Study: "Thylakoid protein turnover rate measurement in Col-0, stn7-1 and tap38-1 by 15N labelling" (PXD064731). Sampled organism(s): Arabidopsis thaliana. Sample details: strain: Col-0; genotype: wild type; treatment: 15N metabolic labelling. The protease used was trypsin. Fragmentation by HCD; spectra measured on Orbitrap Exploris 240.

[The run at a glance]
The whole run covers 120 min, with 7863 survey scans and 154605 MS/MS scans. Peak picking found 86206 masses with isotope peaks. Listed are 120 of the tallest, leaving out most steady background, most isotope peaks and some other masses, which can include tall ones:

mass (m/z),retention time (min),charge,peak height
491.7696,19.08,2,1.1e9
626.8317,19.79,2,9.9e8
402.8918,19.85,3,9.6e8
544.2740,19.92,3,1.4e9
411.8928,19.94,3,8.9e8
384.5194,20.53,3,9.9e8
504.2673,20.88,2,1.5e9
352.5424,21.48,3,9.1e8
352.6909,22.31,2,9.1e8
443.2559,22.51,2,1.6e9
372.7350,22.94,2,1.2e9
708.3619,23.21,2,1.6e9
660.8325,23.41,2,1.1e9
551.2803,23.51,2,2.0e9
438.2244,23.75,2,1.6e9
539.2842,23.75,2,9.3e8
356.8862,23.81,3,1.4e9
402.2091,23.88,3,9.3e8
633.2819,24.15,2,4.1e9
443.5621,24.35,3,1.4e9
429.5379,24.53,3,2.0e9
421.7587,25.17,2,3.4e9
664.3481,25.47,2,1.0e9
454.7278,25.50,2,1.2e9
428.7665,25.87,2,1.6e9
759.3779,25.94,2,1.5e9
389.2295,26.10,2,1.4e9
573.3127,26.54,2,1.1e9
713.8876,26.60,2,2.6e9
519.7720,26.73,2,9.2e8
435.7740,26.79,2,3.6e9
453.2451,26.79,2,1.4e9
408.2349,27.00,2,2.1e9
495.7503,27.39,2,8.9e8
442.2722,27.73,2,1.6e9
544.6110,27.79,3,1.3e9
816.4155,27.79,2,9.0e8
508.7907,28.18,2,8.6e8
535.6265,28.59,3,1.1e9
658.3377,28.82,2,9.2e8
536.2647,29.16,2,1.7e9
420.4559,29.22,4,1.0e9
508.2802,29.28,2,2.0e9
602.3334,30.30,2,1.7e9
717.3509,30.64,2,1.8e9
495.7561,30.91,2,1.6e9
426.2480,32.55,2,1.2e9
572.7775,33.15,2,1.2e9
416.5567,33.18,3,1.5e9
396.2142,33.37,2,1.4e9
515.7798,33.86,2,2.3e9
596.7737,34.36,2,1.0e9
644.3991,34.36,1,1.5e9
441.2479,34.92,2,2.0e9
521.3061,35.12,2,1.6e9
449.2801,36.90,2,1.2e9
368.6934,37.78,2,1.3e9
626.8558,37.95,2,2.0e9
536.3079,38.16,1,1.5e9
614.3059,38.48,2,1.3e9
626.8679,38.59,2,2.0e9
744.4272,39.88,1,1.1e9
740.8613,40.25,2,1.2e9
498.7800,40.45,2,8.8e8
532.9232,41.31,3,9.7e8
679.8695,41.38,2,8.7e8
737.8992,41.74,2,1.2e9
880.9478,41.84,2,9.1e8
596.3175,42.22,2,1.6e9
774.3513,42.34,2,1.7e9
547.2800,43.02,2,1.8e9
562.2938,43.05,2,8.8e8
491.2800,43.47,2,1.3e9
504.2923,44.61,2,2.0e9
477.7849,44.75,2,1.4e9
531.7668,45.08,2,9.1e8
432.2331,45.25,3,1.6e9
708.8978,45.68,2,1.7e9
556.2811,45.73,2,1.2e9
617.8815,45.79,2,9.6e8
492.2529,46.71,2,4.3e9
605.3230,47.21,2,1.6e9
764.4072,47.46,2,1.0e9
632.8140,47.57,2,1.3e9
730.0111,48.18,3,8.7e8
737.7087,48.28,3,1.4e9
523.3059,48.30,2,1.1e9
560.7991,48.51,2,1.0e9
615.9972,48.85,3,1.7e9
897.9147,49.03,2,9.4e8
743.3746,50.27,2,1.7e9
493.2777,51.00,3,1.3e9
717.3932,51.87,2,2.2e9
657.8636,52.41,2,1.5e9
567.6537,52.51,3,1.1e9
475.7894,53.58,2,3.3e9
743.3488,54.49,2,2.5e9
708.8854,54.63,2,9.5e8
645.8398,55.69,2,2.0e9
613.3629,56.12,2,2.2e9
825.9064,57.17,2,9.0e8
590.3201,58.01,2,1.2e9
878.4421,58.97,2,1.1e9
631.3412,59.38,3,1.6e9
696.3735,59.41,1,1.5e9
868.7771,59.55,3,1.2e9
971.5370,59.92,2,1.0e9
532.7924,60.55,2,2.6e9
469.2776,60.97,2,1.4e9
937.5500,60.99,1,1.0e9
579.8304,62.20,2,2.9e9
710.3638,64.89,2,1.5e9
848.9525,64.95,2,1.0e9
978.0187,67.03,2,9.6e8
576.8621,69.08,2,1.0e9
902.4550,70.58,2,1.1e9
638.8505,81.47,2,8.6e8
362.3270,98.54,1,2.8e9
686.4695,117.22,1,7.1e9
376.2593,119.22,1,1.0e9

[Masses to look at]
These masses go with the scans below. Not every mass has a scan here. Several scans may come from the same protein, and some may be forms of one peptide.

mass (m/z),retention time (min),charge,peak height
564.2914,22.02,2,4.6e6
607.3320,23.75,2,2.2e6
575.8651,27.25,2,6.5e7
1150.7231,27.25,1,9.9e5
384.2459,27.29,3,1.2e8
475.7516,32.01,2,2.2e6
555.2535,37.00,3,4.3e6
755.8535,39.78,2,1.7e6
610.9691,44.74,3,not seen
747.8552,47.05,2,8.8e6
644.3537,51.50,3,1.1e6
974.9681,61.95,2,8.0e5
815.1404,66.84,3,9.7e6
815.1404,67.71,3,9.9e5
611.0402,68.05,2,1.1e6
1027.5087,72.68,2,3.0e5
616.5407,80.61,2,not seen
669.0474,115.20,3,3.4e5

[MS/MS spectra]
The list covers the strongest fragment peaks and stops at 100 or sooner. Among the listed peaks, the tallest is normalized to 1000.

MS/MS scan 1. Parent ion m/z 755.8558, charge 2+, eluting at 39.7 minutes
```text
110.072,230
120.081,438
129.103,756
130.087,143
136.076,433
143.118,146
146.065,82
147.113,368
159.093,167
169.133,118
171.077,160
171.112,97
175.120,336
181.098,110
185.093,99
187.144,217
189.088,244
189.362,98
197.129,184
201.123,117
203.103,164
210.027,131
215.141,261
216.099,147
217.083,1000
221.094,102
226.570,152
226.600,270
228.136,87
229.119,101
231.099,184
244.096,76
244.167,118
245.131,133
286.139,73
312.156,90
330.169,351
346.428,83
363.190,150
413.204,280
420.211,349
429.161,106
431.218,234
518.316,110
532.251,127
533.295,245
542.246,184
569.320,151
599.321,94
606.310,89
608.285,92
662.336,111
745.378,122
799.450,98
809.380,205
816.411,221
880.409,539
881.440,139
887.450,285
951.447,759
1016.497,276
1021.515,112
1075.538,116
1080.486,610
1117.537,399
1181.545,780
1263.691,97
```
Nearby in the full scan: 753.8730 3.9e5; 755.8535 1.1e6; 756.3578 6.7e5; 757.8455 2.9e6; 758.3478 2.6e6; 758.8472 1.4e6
Peaks accounted for: y1-H2O = 129.103 | y1-NH3 = 130.087 | internal-LG-CO = 143.118 | y1 = 147.113 | internal-LG = 171.112 | internal-IT-CO = 187.144 | a2 = 189.088 | internal-IT-H2O = 197.129 | internal-DI-CO = 201.123 | internal-TE-CO = 203.103 | internal-IT = 215.141 | b2 = 217.083 | internal-DI = 229.119 | internal-TE = 231.099 | b3-H2O = 312.156 | b3 = 330.169 | y3 = 363.190 | b4-H2O = 413.204 | y4 = 420.211 | b4 = 431.218 | y5 = 533.295 | b5-H2O = 542.246 | y6 = 662.336 | y7-CH4SO = 745.378 | y7 = 809.380 | y8-CH4SO = 816.411 | y8 = 880.409 | y9-CH4SO = 887.450 | y9 = 951.447 | y10-CH4SO = 1016.497 | y10 = 1080.486 | y11-CH4SO = 1117.537 | y11 = 1181.545
Proposed peptides: {"TDITEAAM(+15.99)ELGSEK": "very high, 99%"}

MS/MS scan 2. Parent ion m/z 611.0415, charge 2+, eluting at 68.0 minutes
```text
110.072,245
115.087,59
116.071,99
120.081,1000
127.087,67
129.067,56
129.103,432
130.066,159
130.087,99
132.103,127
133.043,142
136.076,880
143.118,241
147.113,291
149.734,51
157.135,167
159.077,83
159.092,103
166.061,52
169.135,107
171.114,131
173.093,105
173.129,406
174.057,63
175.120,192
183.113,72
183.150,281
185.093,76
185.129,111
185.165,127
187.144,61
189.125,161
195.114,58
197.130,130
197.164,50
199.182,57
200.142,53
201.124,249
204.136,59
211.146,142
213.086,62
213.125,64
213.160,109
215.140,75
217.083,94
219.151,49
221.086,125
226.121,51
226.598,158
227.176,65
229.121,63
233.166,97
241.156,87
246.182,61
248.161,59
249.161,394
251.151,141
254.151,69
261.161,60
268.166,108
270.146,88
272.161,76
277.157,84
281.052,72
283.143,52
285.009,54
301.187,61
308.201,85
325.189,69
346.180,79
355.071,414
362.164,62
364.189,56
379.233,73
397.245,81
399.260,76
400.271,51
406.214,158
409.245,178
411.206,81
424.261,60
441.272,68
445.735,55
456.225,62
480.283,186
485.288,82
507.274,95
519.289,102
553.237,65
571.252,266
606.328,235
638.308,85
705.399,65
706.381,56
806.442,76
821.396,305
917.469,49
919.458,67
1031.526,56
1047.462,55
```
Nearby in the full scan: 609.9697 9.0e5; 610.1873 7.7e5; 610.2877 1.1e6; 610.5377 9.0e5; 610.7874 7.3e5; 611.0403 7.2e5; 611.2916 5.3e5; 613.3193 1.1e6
Peaks accounted for: nothing assigned
Proposed peptides: unknown

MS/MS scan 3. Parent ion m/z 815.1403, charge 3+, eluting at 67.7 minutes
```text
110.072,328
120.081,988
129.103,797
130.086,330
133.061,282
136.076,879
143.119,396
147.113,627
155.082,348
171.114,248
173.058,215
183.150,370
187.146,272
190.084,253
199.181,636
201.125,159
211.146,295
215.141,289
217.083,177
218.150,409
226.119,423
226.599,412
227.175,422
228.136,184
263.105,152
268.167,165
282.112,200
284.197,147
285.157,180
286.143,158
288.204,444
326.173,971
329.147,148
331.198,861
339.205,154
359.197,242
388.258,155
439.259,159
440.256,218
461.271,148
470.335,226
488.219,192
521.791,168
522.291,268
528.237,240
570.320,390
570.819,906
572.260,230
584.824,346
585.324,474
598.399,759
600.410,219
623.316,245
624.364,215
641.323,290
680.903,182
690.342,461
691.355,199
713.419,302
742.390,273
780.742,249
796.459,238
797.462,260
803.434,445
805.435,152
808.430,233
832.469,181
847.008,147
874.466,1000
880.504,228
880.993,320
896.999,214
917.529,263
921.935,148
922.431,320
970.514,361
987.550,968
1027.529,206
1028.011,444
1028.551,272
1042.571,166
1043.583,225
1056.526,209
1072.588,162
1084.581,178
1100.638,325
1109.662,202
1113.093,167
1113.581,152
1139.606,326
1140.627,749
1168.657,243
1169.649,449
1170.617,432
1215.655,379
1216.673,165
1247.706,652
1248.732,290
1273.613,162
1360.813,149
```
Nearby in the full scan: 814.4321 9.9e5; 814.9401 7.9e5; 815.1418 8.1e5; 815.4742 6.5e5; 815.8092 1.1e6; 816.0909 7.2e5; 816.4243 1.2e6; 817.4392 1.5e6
Peaks accounted for: immonium H = 110.072 | y1-H2O = 129.103 | y1-NH3 = 130.086 | y1 = 147.113 | a2 = 199.181 | b2 = 227.175 | b3 = 284.197 | y3 = 331.198 | y11++ = 624.364 | y12++ = 680.903 | y17++ = 880.504 | y19++ = 987.550 | b23-NH3++ = 1140.627 | y11 = 1247.706 | y12 = 1360.813
Proposed peptides: {"LLGSVTIAN(+0.98)GGVLPNIHQTLLPSK": "moderate, 75%", "none of these": "very low, 25%"}

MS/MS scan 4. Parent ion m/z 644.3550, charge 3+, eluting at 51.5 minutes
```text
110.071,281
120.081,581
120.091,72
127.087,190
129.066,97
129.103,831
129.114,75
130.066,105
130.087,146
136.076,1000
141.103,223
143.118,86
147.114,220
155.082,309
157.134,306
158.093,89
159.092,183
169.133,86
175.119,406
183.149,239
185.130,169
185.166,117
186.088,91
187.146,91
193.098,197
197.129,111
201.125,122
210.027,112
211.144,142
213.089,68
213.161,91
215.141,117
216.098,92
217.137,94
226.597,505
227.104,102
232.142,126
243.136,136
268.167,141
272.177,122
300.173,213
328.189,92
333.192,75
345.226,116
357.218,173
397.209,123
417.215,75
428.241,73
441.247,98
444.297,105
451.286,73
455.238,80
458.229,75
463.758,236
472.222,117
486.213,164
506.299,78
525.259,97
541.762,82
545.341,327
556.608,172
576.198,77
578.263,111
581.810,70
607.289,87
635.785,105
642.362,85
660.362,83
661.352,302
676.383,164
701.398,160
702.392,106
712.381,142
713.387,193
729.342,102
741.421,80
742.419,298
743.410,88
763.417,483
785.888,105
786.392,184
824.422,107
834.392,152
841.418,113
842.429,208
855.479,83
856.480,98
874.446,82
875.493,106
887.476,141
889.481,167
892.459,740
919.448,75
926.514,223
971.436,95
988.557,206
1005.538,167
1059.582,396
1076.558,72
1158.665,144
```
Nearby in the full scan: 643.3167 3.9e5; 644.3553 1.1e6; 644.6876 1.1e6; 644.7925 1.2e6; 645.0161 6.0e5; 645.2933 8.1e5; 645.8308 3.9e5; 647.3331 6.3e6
Peaks accounted for: immonium R = 129.114 | y1-NH3 = 158.093 | y1 = 175.119 | y2 = 232.142 | y3 = 345.226 | b7++ = 428.241 | y4 = 444.297 | b8-NH3++ = 455.238 | b8++ = 463.758 | y5 = 545.341 | b5 = 642.362 | y6 = 676.383 | b6 = 741.421 | y7 = 763.417 | b7 = 855.479 | y8-H2O = 874.446 | y8 = 892.459 | b8 = 926.514 | y9 = 1005.538
Proposed peptides: {"KRDEIVNAIESMTVIGR": "very high, 99%"}

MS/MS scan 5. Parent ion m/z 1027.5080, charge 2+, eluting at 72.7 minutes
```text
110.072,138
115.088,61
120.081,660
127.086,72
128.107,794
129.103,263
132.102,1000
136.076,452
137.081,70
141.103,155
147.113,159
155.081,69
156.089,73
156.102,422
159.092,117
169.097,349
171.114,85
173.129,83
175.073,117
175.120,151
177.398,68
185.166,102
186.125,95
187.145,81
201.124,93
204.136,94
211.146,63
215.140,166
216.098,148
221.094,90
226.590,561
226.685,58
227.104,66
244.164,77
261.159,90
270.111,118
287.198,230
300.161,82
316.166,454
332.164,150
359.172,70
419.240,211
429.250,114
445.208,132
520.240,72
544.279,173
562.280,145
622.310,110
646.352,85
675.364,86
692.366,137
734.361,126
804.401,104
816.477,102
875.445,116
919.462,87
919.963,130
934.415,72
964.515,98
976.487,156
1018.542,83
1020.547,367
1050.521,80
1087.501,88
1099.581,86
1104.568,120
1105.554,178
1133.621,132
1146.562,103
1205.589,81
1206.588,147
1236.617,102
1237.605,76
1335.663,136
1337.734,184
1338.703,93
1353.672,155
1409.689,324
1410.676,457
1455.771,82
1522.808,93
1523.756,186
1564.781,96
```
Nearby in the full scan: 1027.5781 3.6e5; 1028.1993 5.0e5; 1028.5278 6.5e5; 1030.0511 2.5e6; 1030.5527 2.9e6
Peaks accounted for: immonium F = 120.081 | immonium W = 159.092 | y1 = 175.120 | b2 = 216.098 | y3-NH3 = 359.172 | y4 = 562.280 | y5 = 675.364 | y6 = 804.401 | y7 = 875.445 | y16++ = 919.963 | y8 = 976.487 | y9-H2O = 1087.501 | y9 = 1105.554 | y10 = 1206.588 | y11-H2O = 1335.663 | y11 = 1353.672 | y12 = 1410.676 | y13 = 1523.756
Proposed peptides: {"SQPAFLGFTQ(+0.98)TAEIWNSR": "high, 90%"}

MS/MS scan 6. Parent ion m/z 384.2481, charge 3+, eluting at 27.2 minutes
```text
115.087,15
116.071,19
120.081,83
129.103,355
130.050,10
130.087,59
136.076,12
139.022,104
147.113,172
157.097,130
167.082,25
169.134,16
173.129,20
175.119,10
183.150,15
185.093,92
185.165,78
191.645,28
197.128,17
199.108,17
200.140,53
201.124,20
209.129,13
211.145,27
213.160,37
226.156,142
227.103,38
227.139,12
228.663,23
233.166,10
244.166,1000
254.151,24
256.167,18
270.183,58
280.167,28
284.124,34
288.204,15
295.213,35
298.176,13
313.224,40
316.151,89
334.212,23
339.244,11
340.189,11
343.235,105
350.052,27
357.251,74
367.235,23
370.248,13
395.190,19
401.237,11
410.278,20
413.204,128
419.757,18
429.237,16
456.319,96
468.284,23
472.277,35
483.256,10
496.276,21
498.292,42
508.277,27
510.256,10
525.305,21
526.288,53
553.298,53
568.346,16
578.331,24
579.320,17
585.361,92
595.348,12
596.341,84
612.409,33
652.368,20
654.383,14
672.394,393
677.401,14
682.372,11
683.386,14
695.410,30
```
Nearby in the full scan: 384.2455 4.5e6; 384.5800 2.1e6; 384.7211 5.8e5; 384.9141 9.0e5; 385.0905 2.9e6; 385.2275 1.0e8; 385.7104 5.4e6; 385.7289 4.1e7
Peaks accounted for: y1-H2O = 129.103 | y1-NH3 = 130.087 | y1 = 147.113 | b4-NH3++ = 197.128 | b2 = 200.140 | y2-H2O = 226.156 | y2-NH3 = 227.139 | y4++ = 228.663 | y2 = 244.166 | internal-GVI = 270.183 | internal-PEG = 284.124 | b3-H2O = 295.213 | b3 = 313.224 | internal-LPE = 340.189 | y3 = 343.235 | b4 = 410.278 | y8++ = 419.757 | y4 = 456.319 | internal-KLPE = 468.284 | internal-PEGVI = 496.276 | a6 = 568.346 | b6-H2O = 578.331 | b6-NH3 = 579.320 | internal-PEGVIV = 595.348 | b6 = 596.341 | y6 = 612.409 | b7-H2O = 677.401 | b7 = 695.410
Proposed peptides: {"AKLPEGVIVPK": "very high, 99%"}

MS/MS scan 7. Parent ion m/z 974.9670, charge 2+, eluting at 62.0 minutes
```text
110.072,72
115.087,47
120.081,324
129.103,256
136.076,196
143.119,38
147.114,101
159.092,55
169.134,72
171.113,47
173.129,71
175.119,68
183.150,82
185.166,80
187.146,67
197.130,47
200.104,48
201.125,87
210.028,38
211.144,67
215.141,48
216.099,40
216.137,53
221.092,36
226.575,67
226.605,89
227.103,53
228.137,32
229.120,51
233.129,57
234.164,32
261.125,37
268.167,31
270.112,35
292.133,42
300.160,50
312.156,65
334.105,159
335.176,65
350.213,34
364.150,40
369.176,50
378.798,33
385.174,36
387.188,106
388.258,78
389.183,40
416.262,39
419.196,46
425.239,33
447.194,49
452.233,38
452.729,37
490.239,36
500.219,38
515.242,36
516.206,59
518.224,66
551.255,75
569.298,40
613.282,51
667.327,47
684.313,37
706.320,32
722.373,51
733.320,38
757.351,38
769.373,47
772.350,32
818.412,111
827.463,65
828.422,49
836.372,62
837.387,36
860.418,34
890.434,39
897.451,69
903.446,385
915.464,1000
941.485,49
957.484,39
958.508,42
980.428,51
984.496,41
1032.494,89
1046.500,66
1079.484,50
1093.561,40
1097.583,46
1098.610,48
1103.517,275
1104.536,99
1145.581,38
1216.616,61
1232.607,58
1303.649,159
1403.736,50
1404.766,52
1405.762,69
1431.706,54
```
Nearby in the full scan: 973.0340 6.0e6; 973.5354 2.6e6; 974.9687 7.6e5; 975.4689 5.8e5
Peaks accounted for: y1-H2O = 129.103 | y1 = 147.114 | y2-NH3 = 261.125 | internal-PGL = 268.167 | b3 = 334.105 | y3 = 335.176 | internal-SDLA = 387.188 | a4 = 419.196 | b4 = 447.194 | a5 = 490.239 | b5-H2O = 500.219 | y10-NH3++ = 515.242 | b5 = 518.224 | y5 = 551.255 | b7 = 733.320 | y8 = 818.412 | y9-H2O = 897.451 | y9 = 915.464 | y10 = 1046.500 | y11 = 1103.517 | y12 = 1216.616 | y13 = 1303.649 | y14 = 1431.706
Proposed peptides: {"MSDLAQSLGMPPGLSEGMK": "very high, 99%"}

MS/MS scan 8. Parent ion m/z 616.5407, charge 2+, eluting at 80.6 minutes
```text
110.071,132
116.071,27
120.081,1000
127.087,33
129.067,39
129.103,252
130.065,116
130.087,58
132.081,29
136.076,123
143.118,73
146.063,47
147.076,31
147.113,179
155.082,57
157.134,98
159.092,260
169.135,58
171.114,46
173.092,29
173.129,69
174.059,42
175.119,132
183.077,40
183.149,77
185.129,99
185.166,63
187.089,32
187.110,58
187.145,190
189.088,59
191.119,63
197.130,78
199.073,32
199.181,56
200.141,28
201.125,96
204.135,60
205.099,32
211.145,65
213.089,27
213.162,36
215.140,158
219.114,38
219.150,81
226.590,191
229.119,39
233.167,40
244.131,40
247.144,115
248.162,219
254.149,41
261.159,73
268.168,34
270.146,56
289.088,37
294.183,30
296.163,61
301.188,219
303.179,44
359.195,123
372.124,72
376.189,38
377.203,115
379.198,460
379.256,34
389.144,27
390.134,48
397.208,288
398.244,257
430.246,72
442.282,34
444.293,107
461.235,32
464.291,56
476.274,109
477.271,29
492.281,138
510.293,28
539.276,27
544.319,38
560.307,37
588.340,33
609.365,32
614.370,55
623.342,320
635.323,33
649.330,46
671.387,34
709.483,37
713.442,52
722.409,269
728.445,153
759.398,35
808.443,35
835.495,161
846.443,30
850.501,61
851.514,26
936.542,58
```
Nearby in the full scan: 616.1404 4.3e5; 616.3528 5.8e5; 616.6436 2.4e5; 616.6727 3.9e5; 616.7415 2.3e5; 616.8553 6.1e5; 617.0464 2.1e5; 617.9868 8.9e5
Peaks accounted for: nothing assigned
Proposed peptides: none found

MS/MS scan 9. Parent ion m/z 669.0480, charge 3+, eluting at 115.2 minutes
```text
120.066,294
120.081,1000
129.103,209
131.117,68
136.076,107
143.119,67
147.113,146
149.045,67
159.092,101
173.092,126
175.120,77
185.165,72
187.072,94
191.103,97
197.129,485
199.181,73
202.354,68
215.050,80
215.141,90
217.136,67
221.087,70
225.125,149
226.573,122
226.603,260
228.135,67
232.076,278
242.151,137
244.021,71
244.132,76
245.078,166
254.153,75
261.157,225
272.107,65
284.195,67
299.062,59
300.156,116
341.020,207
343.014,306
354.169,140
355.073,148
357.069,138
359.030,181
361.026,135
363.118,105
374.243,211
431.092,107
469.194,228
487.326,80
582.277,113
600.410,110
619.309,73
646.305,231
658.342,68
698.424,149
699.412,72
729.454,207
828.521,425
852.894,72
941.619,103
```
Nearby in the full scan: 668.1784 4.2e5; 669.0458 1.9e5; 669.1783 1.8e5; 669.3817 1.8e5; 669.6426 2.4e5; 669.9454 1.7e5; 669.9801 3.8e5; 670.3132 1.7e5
Peaks accounted for: immonium F = 120.081 | y1-H2O = 129.103 | y1 = 147.113 | b2 = 232.076 | y2-NH3 = 244.132 | y2 = 261.157 | internal-IGL = 284.195 | b3 = 363.118 | y3 = 374.243 | y4 = 487.326 | y5 = 600.410 | b6 = 646.305 | y6 = 729.454 | y7 = 828.521
Proposed peptides: {"AC(+57.02)MIGLIGTFIVELILNK": "very high, 99%"}

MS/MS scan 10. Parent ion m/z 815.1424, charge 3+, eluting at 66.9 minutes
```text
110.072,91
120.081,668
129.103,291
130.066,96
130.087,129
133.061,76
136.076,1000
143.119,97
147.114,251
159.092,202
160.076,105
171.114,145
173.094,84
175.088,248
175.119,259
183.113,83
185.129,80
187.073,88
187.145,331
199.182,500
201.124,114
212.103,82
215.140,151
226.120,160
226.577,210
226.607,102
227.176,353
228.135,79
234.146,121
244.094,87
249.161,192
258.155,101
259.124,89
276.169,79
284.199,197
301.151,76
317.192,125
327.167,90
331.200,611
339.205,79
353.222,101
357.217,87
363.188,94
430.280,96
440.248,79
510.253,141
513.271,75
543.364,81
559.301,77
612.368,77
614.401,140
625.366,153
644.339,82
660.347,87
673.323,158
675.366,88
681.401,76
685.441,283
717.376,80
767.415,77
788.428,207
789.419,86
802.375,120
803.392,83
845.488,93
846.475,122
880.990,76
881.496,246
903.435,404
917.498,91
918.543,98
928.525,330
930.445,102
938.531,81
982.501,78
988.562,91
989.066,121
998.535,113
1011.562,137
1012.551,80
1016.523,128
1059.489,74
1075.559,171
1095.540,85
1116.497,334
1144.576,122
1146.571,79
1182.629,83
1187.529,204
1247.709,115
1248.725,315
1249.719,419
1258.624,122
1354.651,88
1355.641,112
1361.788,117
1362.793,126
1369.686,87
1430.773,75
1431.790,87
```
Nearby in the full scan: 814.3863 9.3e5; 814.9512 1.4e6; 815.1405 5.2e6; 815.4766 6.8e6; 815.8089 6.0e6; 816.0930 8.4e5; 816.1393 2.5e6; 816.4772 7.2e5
Peaks accounted for: immonium H = 110.072 | y1-H2O = 129.103 | y1-NH3 = 130.087 | y1 = 147.114 | a2 = 199.182 | b2 = 227.176 | y2 = 234.146 | b3 = 284.199 | y3 = 331.200 | b4-H2O = 353.222 | y12++ = 681.401 | y18-NH3++ = 928.525 | y12 = 1361.788 | y12 iso1 = 1362.793
Proposed peptides: {"LLGSVTIANGGVLPN(+0.98)IHQTLLPSK": "very low, 20%", "LLGSVTIANGGVLPNIHQTLLPSK picked at isotope +1": "very low, 15%", "LLGSVTIANGGVLPNIHQ(+0.98)TLLPSK": "very low, 15%", "LLGSVTIAN(+0.98)GGVLPNIHQTLLPSK": "very low, 5%", "none of these": "low, 45%"}

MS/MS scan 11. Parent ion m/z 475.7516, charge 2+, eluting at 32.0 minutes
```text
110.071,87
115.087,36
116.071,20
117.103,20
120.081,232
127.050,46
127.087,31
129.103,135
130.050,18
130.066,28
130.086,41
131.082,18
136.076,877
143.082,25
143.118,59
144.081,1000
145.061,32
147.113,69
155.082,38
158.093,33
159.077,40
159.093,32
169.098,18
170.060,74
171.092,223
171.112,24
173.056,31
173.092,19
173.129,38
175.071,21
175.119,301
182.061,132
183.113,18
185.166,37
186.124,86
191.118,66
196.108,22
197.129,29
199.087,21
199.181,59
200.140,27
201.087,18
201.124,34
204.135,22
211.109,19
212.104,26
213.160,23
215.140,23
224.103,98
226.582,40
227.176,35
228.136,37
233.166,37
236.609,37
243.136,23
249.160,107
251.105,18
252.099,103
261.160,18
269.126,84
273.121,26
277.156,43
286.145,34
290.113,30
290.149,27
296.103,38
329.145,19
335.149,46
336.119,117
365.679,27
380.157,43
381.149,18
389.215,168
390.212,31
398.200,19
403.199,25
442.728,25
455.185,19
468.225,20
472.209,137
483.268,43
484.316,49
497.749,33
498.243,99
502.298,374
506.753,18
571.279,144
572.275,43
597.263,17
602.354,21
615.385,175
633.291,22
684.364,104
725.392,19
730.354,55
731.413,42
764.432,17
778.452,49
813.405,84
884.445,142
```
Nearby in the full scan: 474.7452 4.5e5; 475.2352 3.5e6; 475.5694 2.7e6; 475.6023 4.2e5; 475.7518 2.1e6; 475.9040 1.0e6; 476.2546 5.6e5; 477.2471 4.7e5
Peaks accounted for: immonium Y = 136.076 | a2 = 145.061 | y1-NH3 = 158.093 | b2 = 173.056 | y1 = 175.119 | y2-NH3 = 273.121 | y2 = 290.149 | b3 = 336.119 | y3 = 389.215 | y4 = 502.298 | y5 = 615.385 | y6 = 778.452
Proposed peptides: {"GDYLIVDR": "very high, 99%"}

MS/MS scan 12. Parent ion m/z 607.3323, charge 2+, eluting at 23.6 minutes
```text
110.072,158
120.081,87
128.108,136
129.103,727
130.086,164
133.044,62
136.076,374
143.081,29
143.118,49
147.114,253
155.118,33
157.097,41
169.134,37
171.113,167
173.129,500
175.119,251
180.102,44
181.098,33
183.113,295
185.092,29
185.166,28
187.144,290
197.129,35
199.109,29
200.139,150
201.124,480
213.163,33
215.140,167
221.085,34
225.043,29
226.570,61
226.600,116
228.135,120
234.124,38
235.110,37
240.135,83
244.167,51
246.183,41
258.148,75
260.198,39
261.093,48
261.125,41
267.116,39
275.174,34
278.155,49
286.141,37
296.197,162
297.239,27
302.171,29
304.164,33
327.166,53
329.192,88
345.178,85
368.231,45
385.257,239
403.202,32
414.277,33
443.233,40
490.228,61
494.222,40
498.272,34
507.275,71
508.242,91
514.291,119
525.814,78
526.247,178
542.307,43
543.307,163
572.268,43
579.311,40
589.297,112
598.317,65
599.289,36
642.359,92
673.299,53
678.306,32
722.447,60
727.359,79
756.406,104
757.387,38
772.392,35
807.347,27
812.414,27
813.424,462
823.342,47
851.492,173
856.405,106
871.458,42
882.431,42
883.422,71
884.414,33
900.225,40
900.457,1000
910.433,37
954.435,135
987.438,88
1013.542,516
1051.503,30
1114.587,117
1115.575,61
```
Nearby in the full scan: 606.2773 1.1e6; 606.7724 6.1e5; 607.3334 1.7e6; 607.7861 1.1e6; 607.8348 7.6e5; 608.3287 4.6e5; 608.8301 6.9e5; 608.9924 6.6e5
Peaks accounted for: a2 = 173.129 | y1 = 175.119 | b2-H2O = 183.113 | internal-TL-CO = 187.144 | internal-TL-H2O = 197.129 | b2 = 201.124 | internal-TL = 215.140 | internal-LSG-H2O = 240.135 | internal-LSG = 258.148 | b3-H2O = 296.197 | internal-TLS = 302.171 | y3-NH3 = 368.231 | y3 = 385.257 | y9-H2O++ = 498.272 | y9++ = 507.275 | y5 = 642.359 | y6 = 756.406 | y7 = 813.424 | y8-NH3 = 883.422 | y8 = 900.457 | y9 = 1013.542 | y10 = 1114.587
Proposed peptides: {"VTLSGNQQ(+0.98)PIR": "high, 90%", "VTLSGNQ(+0.98)QPIR": "very low, 10%"}
Same sequence; the site is what is uncertain.

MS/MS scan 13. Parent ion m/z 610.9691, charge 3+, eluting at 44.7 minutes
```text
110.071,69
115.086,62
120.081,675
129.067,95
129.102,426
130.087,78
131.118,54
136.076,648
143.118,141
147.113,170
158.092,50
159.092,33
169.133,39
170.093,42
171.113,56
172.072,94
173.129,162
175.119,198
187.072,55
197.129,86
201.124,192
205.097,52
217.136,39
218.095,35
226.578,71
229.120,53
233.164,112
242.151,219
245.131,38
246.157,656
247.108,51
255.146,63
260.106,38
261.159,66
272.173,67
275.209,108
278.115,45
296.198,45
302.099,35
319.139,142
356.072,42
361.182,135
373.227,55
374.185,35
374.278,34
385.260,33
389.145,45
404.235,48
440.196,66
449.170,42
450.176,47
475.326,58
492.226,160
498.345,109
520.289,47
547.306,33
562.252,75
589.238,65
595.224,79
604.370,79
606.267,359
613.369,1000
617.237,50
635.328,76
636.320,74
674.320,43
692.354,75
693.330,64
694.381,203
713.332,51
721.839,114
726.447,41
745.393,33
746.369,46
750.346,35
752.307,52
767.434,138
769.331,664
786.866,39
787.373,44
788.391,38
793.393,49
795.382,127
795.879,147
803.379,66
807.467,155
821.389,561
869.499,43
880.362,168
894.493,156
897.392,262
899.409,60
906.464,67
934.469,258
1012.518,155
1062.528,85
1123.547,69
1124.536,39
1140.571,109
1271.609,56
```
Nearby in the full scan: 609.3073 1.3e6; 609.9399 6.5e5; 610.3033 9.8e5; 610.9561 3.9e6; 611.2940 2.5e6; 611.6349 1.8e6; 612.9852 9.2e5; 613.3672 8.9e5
Peaks accounted for: immonium F = 120.081 | b2 = 129.067 | y1-H2O = 129.102 | y1-NH3 = 130.087 | immonium Y = 136.076 | y1 = 147.113 | b3 = 242.151 | y2 = 275.209 | internal-FGN = 319.139 | y3 = 374.278 | y4 = 475.326 | y5 = 604.370 | y10++ = 636.320 | y11++ = 693.330 | y12-NH3++ = 713.332 | y12++ = 721.839 | y6 = 767.434 | y13-NH3++ = 786.866 | y13-NH3++ iso1 = 787.373 | y13++ = 795.382 | y13++ iso1 = 795.879 | y8 = 1012.518 | y9-NH3 = 1123.547 | y9 = 1140.571 | y10 = 1271.609
Proposed peptides: {"AGIFGNMQNMYETVKK": "very high, 99%"}
Probably co-isolated: KMLFDGEIQYNMDAR [z=3] - y1 = 175.119 | y2 = 246.157 | y3 = 361.182 | b3 = 373.227 | y4 = 492.226 | y5 = 606.267 | b5 = 635.328 | y6 = 769.331 | b7 = 821.389 | y7 = 897.392 | b8 = 934.469 | b9 = 1062.528

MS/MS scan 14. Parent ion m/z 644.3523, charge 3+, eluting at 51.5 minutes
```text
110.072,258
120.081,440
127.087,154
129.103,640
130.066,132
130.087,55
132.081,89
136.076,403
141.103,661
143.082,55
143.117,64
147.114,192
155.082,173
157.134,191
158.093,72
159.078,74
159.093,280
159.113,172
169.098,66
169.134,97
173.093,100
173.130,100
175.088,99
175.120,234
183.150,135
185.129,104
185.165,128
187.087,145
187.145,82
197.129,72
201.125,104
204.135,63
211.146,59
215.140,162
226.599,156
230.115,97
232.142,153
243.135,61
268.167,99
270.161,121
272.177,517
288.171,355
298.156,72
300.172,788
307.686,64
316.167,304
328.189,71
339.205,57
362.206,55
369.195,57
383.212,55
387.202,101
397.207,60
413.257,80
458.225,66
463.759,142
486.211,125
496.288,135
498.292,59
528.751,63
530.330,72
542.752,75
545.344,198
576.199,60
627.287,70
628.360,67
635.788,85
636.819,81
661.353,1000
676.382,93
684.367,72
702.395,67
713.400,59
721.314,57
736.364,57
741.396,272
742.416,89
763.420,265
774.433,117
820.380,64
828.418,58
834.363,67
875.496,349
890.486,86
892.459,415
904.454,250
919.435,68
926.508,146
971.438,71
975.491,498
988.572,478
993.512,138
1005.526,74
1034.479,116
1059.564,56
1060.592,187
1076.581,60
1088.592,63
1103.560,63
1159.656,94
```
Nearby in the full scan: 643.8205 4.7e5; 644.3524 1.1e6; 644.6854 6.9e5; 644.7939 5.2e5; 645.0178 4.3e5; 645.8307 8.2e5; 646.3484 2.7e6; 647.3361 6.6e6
The same precursor as scan 4 and at about the same time. Recurring here: scan 4's b8, b8++, y1, y2, y5, y6, y7 and y8.
Peaks accounted for: y1-NH3 = 158.093 | y1 = 175.120 | y2 = 232.142 | b8++ = 463.759 | y5 = 545.344 | y6 = 676.382 | y7 = 763.420 | y8 = 892.459 | b8 = 926.508 | y10-NH3 = 1059.564 | y10 = 1076.581
Proposed peptides: {"KRDEIVNAIESMTVIGR": "high, 90%"}

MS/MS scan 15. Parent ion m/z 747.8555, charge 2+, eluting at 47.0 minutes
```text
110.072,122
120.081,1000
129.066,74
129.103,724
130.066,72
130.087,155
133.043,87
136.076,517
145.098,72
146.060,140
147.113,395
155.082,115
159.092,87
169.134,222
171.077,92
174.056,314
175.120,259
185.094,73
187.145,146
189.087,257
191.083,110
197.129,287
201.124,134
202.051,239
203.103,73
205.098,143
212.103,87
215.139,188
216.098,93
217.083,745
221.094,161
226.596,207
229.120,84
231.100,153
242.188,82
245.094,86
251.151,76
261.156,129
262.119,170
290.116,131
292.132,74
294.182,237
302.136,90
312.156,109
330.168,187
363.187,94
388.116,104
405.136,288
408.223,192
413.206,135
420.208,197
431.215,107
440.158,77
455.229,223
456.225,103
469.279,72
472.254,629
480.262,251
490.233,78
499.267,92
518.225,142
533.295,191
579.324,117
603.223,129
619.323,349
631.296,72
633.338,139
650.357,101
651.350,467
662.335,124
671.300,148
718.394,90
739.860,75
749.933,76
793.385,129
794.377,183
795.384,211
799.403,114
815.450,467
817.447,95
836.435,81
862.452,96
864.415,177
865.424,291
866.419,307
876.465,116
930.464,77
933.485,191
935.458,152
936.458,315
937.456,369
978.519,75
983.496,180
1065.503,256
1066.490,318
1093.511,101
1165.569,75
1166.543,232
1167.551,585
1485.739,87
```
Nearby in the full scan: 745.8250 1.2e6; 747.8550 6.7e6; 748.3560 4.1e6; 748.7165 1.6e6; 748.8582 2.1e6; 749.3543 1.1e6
Relative to scan 1, this peptide measures about 16.00 Da lighter. The peaks in common include that scan's b2, b3, b4, y1, y3, y4, y5 and y6. Moved by the same mass: scan 1's y7 to 793.385, y8 to 864.415, y9 to 935.458.
Peaks accounted for: y1-H2O = 129.103 | y1-NH3 = 130.087 | y1 = 147.113 | a2 = 189.087 | b2 = 217.083 | b3-H2O = 312.156 | b3 = 330.168 | y3 = 363.187 | b4-H2O = 413.206 | y4 = 420.208 | b4 = 431.215 | y5 = 533.295 | b6 = 631.296 | y6 = 662.335 | y7 = 793.385 | y8 = 864.415 | y9 = 935.458
Proposed peptides: {"TDITEAAMELGSEK": "very high, 99%"}

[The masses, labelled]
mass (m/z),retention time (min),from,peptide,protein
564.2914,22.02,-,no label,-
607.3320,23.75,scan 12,VTLSGNQQ(+0.98)PIR (site uncertain),STIC2 (or a close relative)
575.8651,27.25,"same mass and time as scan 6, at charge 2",AKLPEGVIVPK,OHP1
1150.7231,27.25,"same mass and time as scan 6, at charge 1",AKLPEGVIVPK,OHP1
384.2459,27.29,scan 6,AKLPEGVIVPK,OHP1
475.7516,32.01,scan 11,GDYLIVDR,PAP11
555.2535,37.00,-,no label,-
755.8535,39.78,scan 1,TDITEAAM(+15.99)ELGSEK,STIC2
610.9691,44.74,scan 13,AGIFGNMQNMYETVKK,STIC2
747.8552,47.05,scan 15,TDITEAAMELGSEK,STIC2
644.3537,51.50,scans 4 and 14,KRDEIVNAIESMTVIGR,PAP11
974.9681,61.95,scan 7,MSDLAQSLGMPPGLSEGMK,STIC2
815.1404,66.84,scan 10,LLGSVTIANGGVLPN(+0.98)IHQTLLPSK (only a guess),"At1g08880 (or a close relative), if the peptide is right"
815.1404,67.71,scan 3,LLGSVTIAN(+0.98)GGVLPNIHQTLLPSK (uncertain),"At1g08880 (or a close relative), if the peptide is right"
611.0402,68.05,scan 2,no label,-
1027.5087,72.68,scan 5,SQPAFLGFTQ(+0.98)TAEIWNSR,OHP1
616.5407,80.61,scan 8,no label,-
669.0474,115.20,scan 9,AC(+57.02)MIGLIGTFIVELILNK,OHP1

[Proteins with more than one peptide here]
- Scans 1, 7, 12, 13 and 15: 4 peptides of Nucleoid-associated protein At2g24020, chloroplastic (STIC2, O82230). These scans cover residues 69-84, 116-140 and 164-182 of its 182 residues. 1 of the peptides could also come from a close relative.
- Scans 4, 11 and 14: 2 peptides of Probable plastid-lipid-associated protein 11, chloroplastic (PAP11, O81304). These scans cover residues 59-75 and 195-202 of its 212 residues.
- Scans 5, 6 and 9: 3 peptides of Light-harvesting complex-like protein OHP1, chloroplastic (OHP1, O81208). These scans cover residues 42-52 and 57-92 of its 110 residues.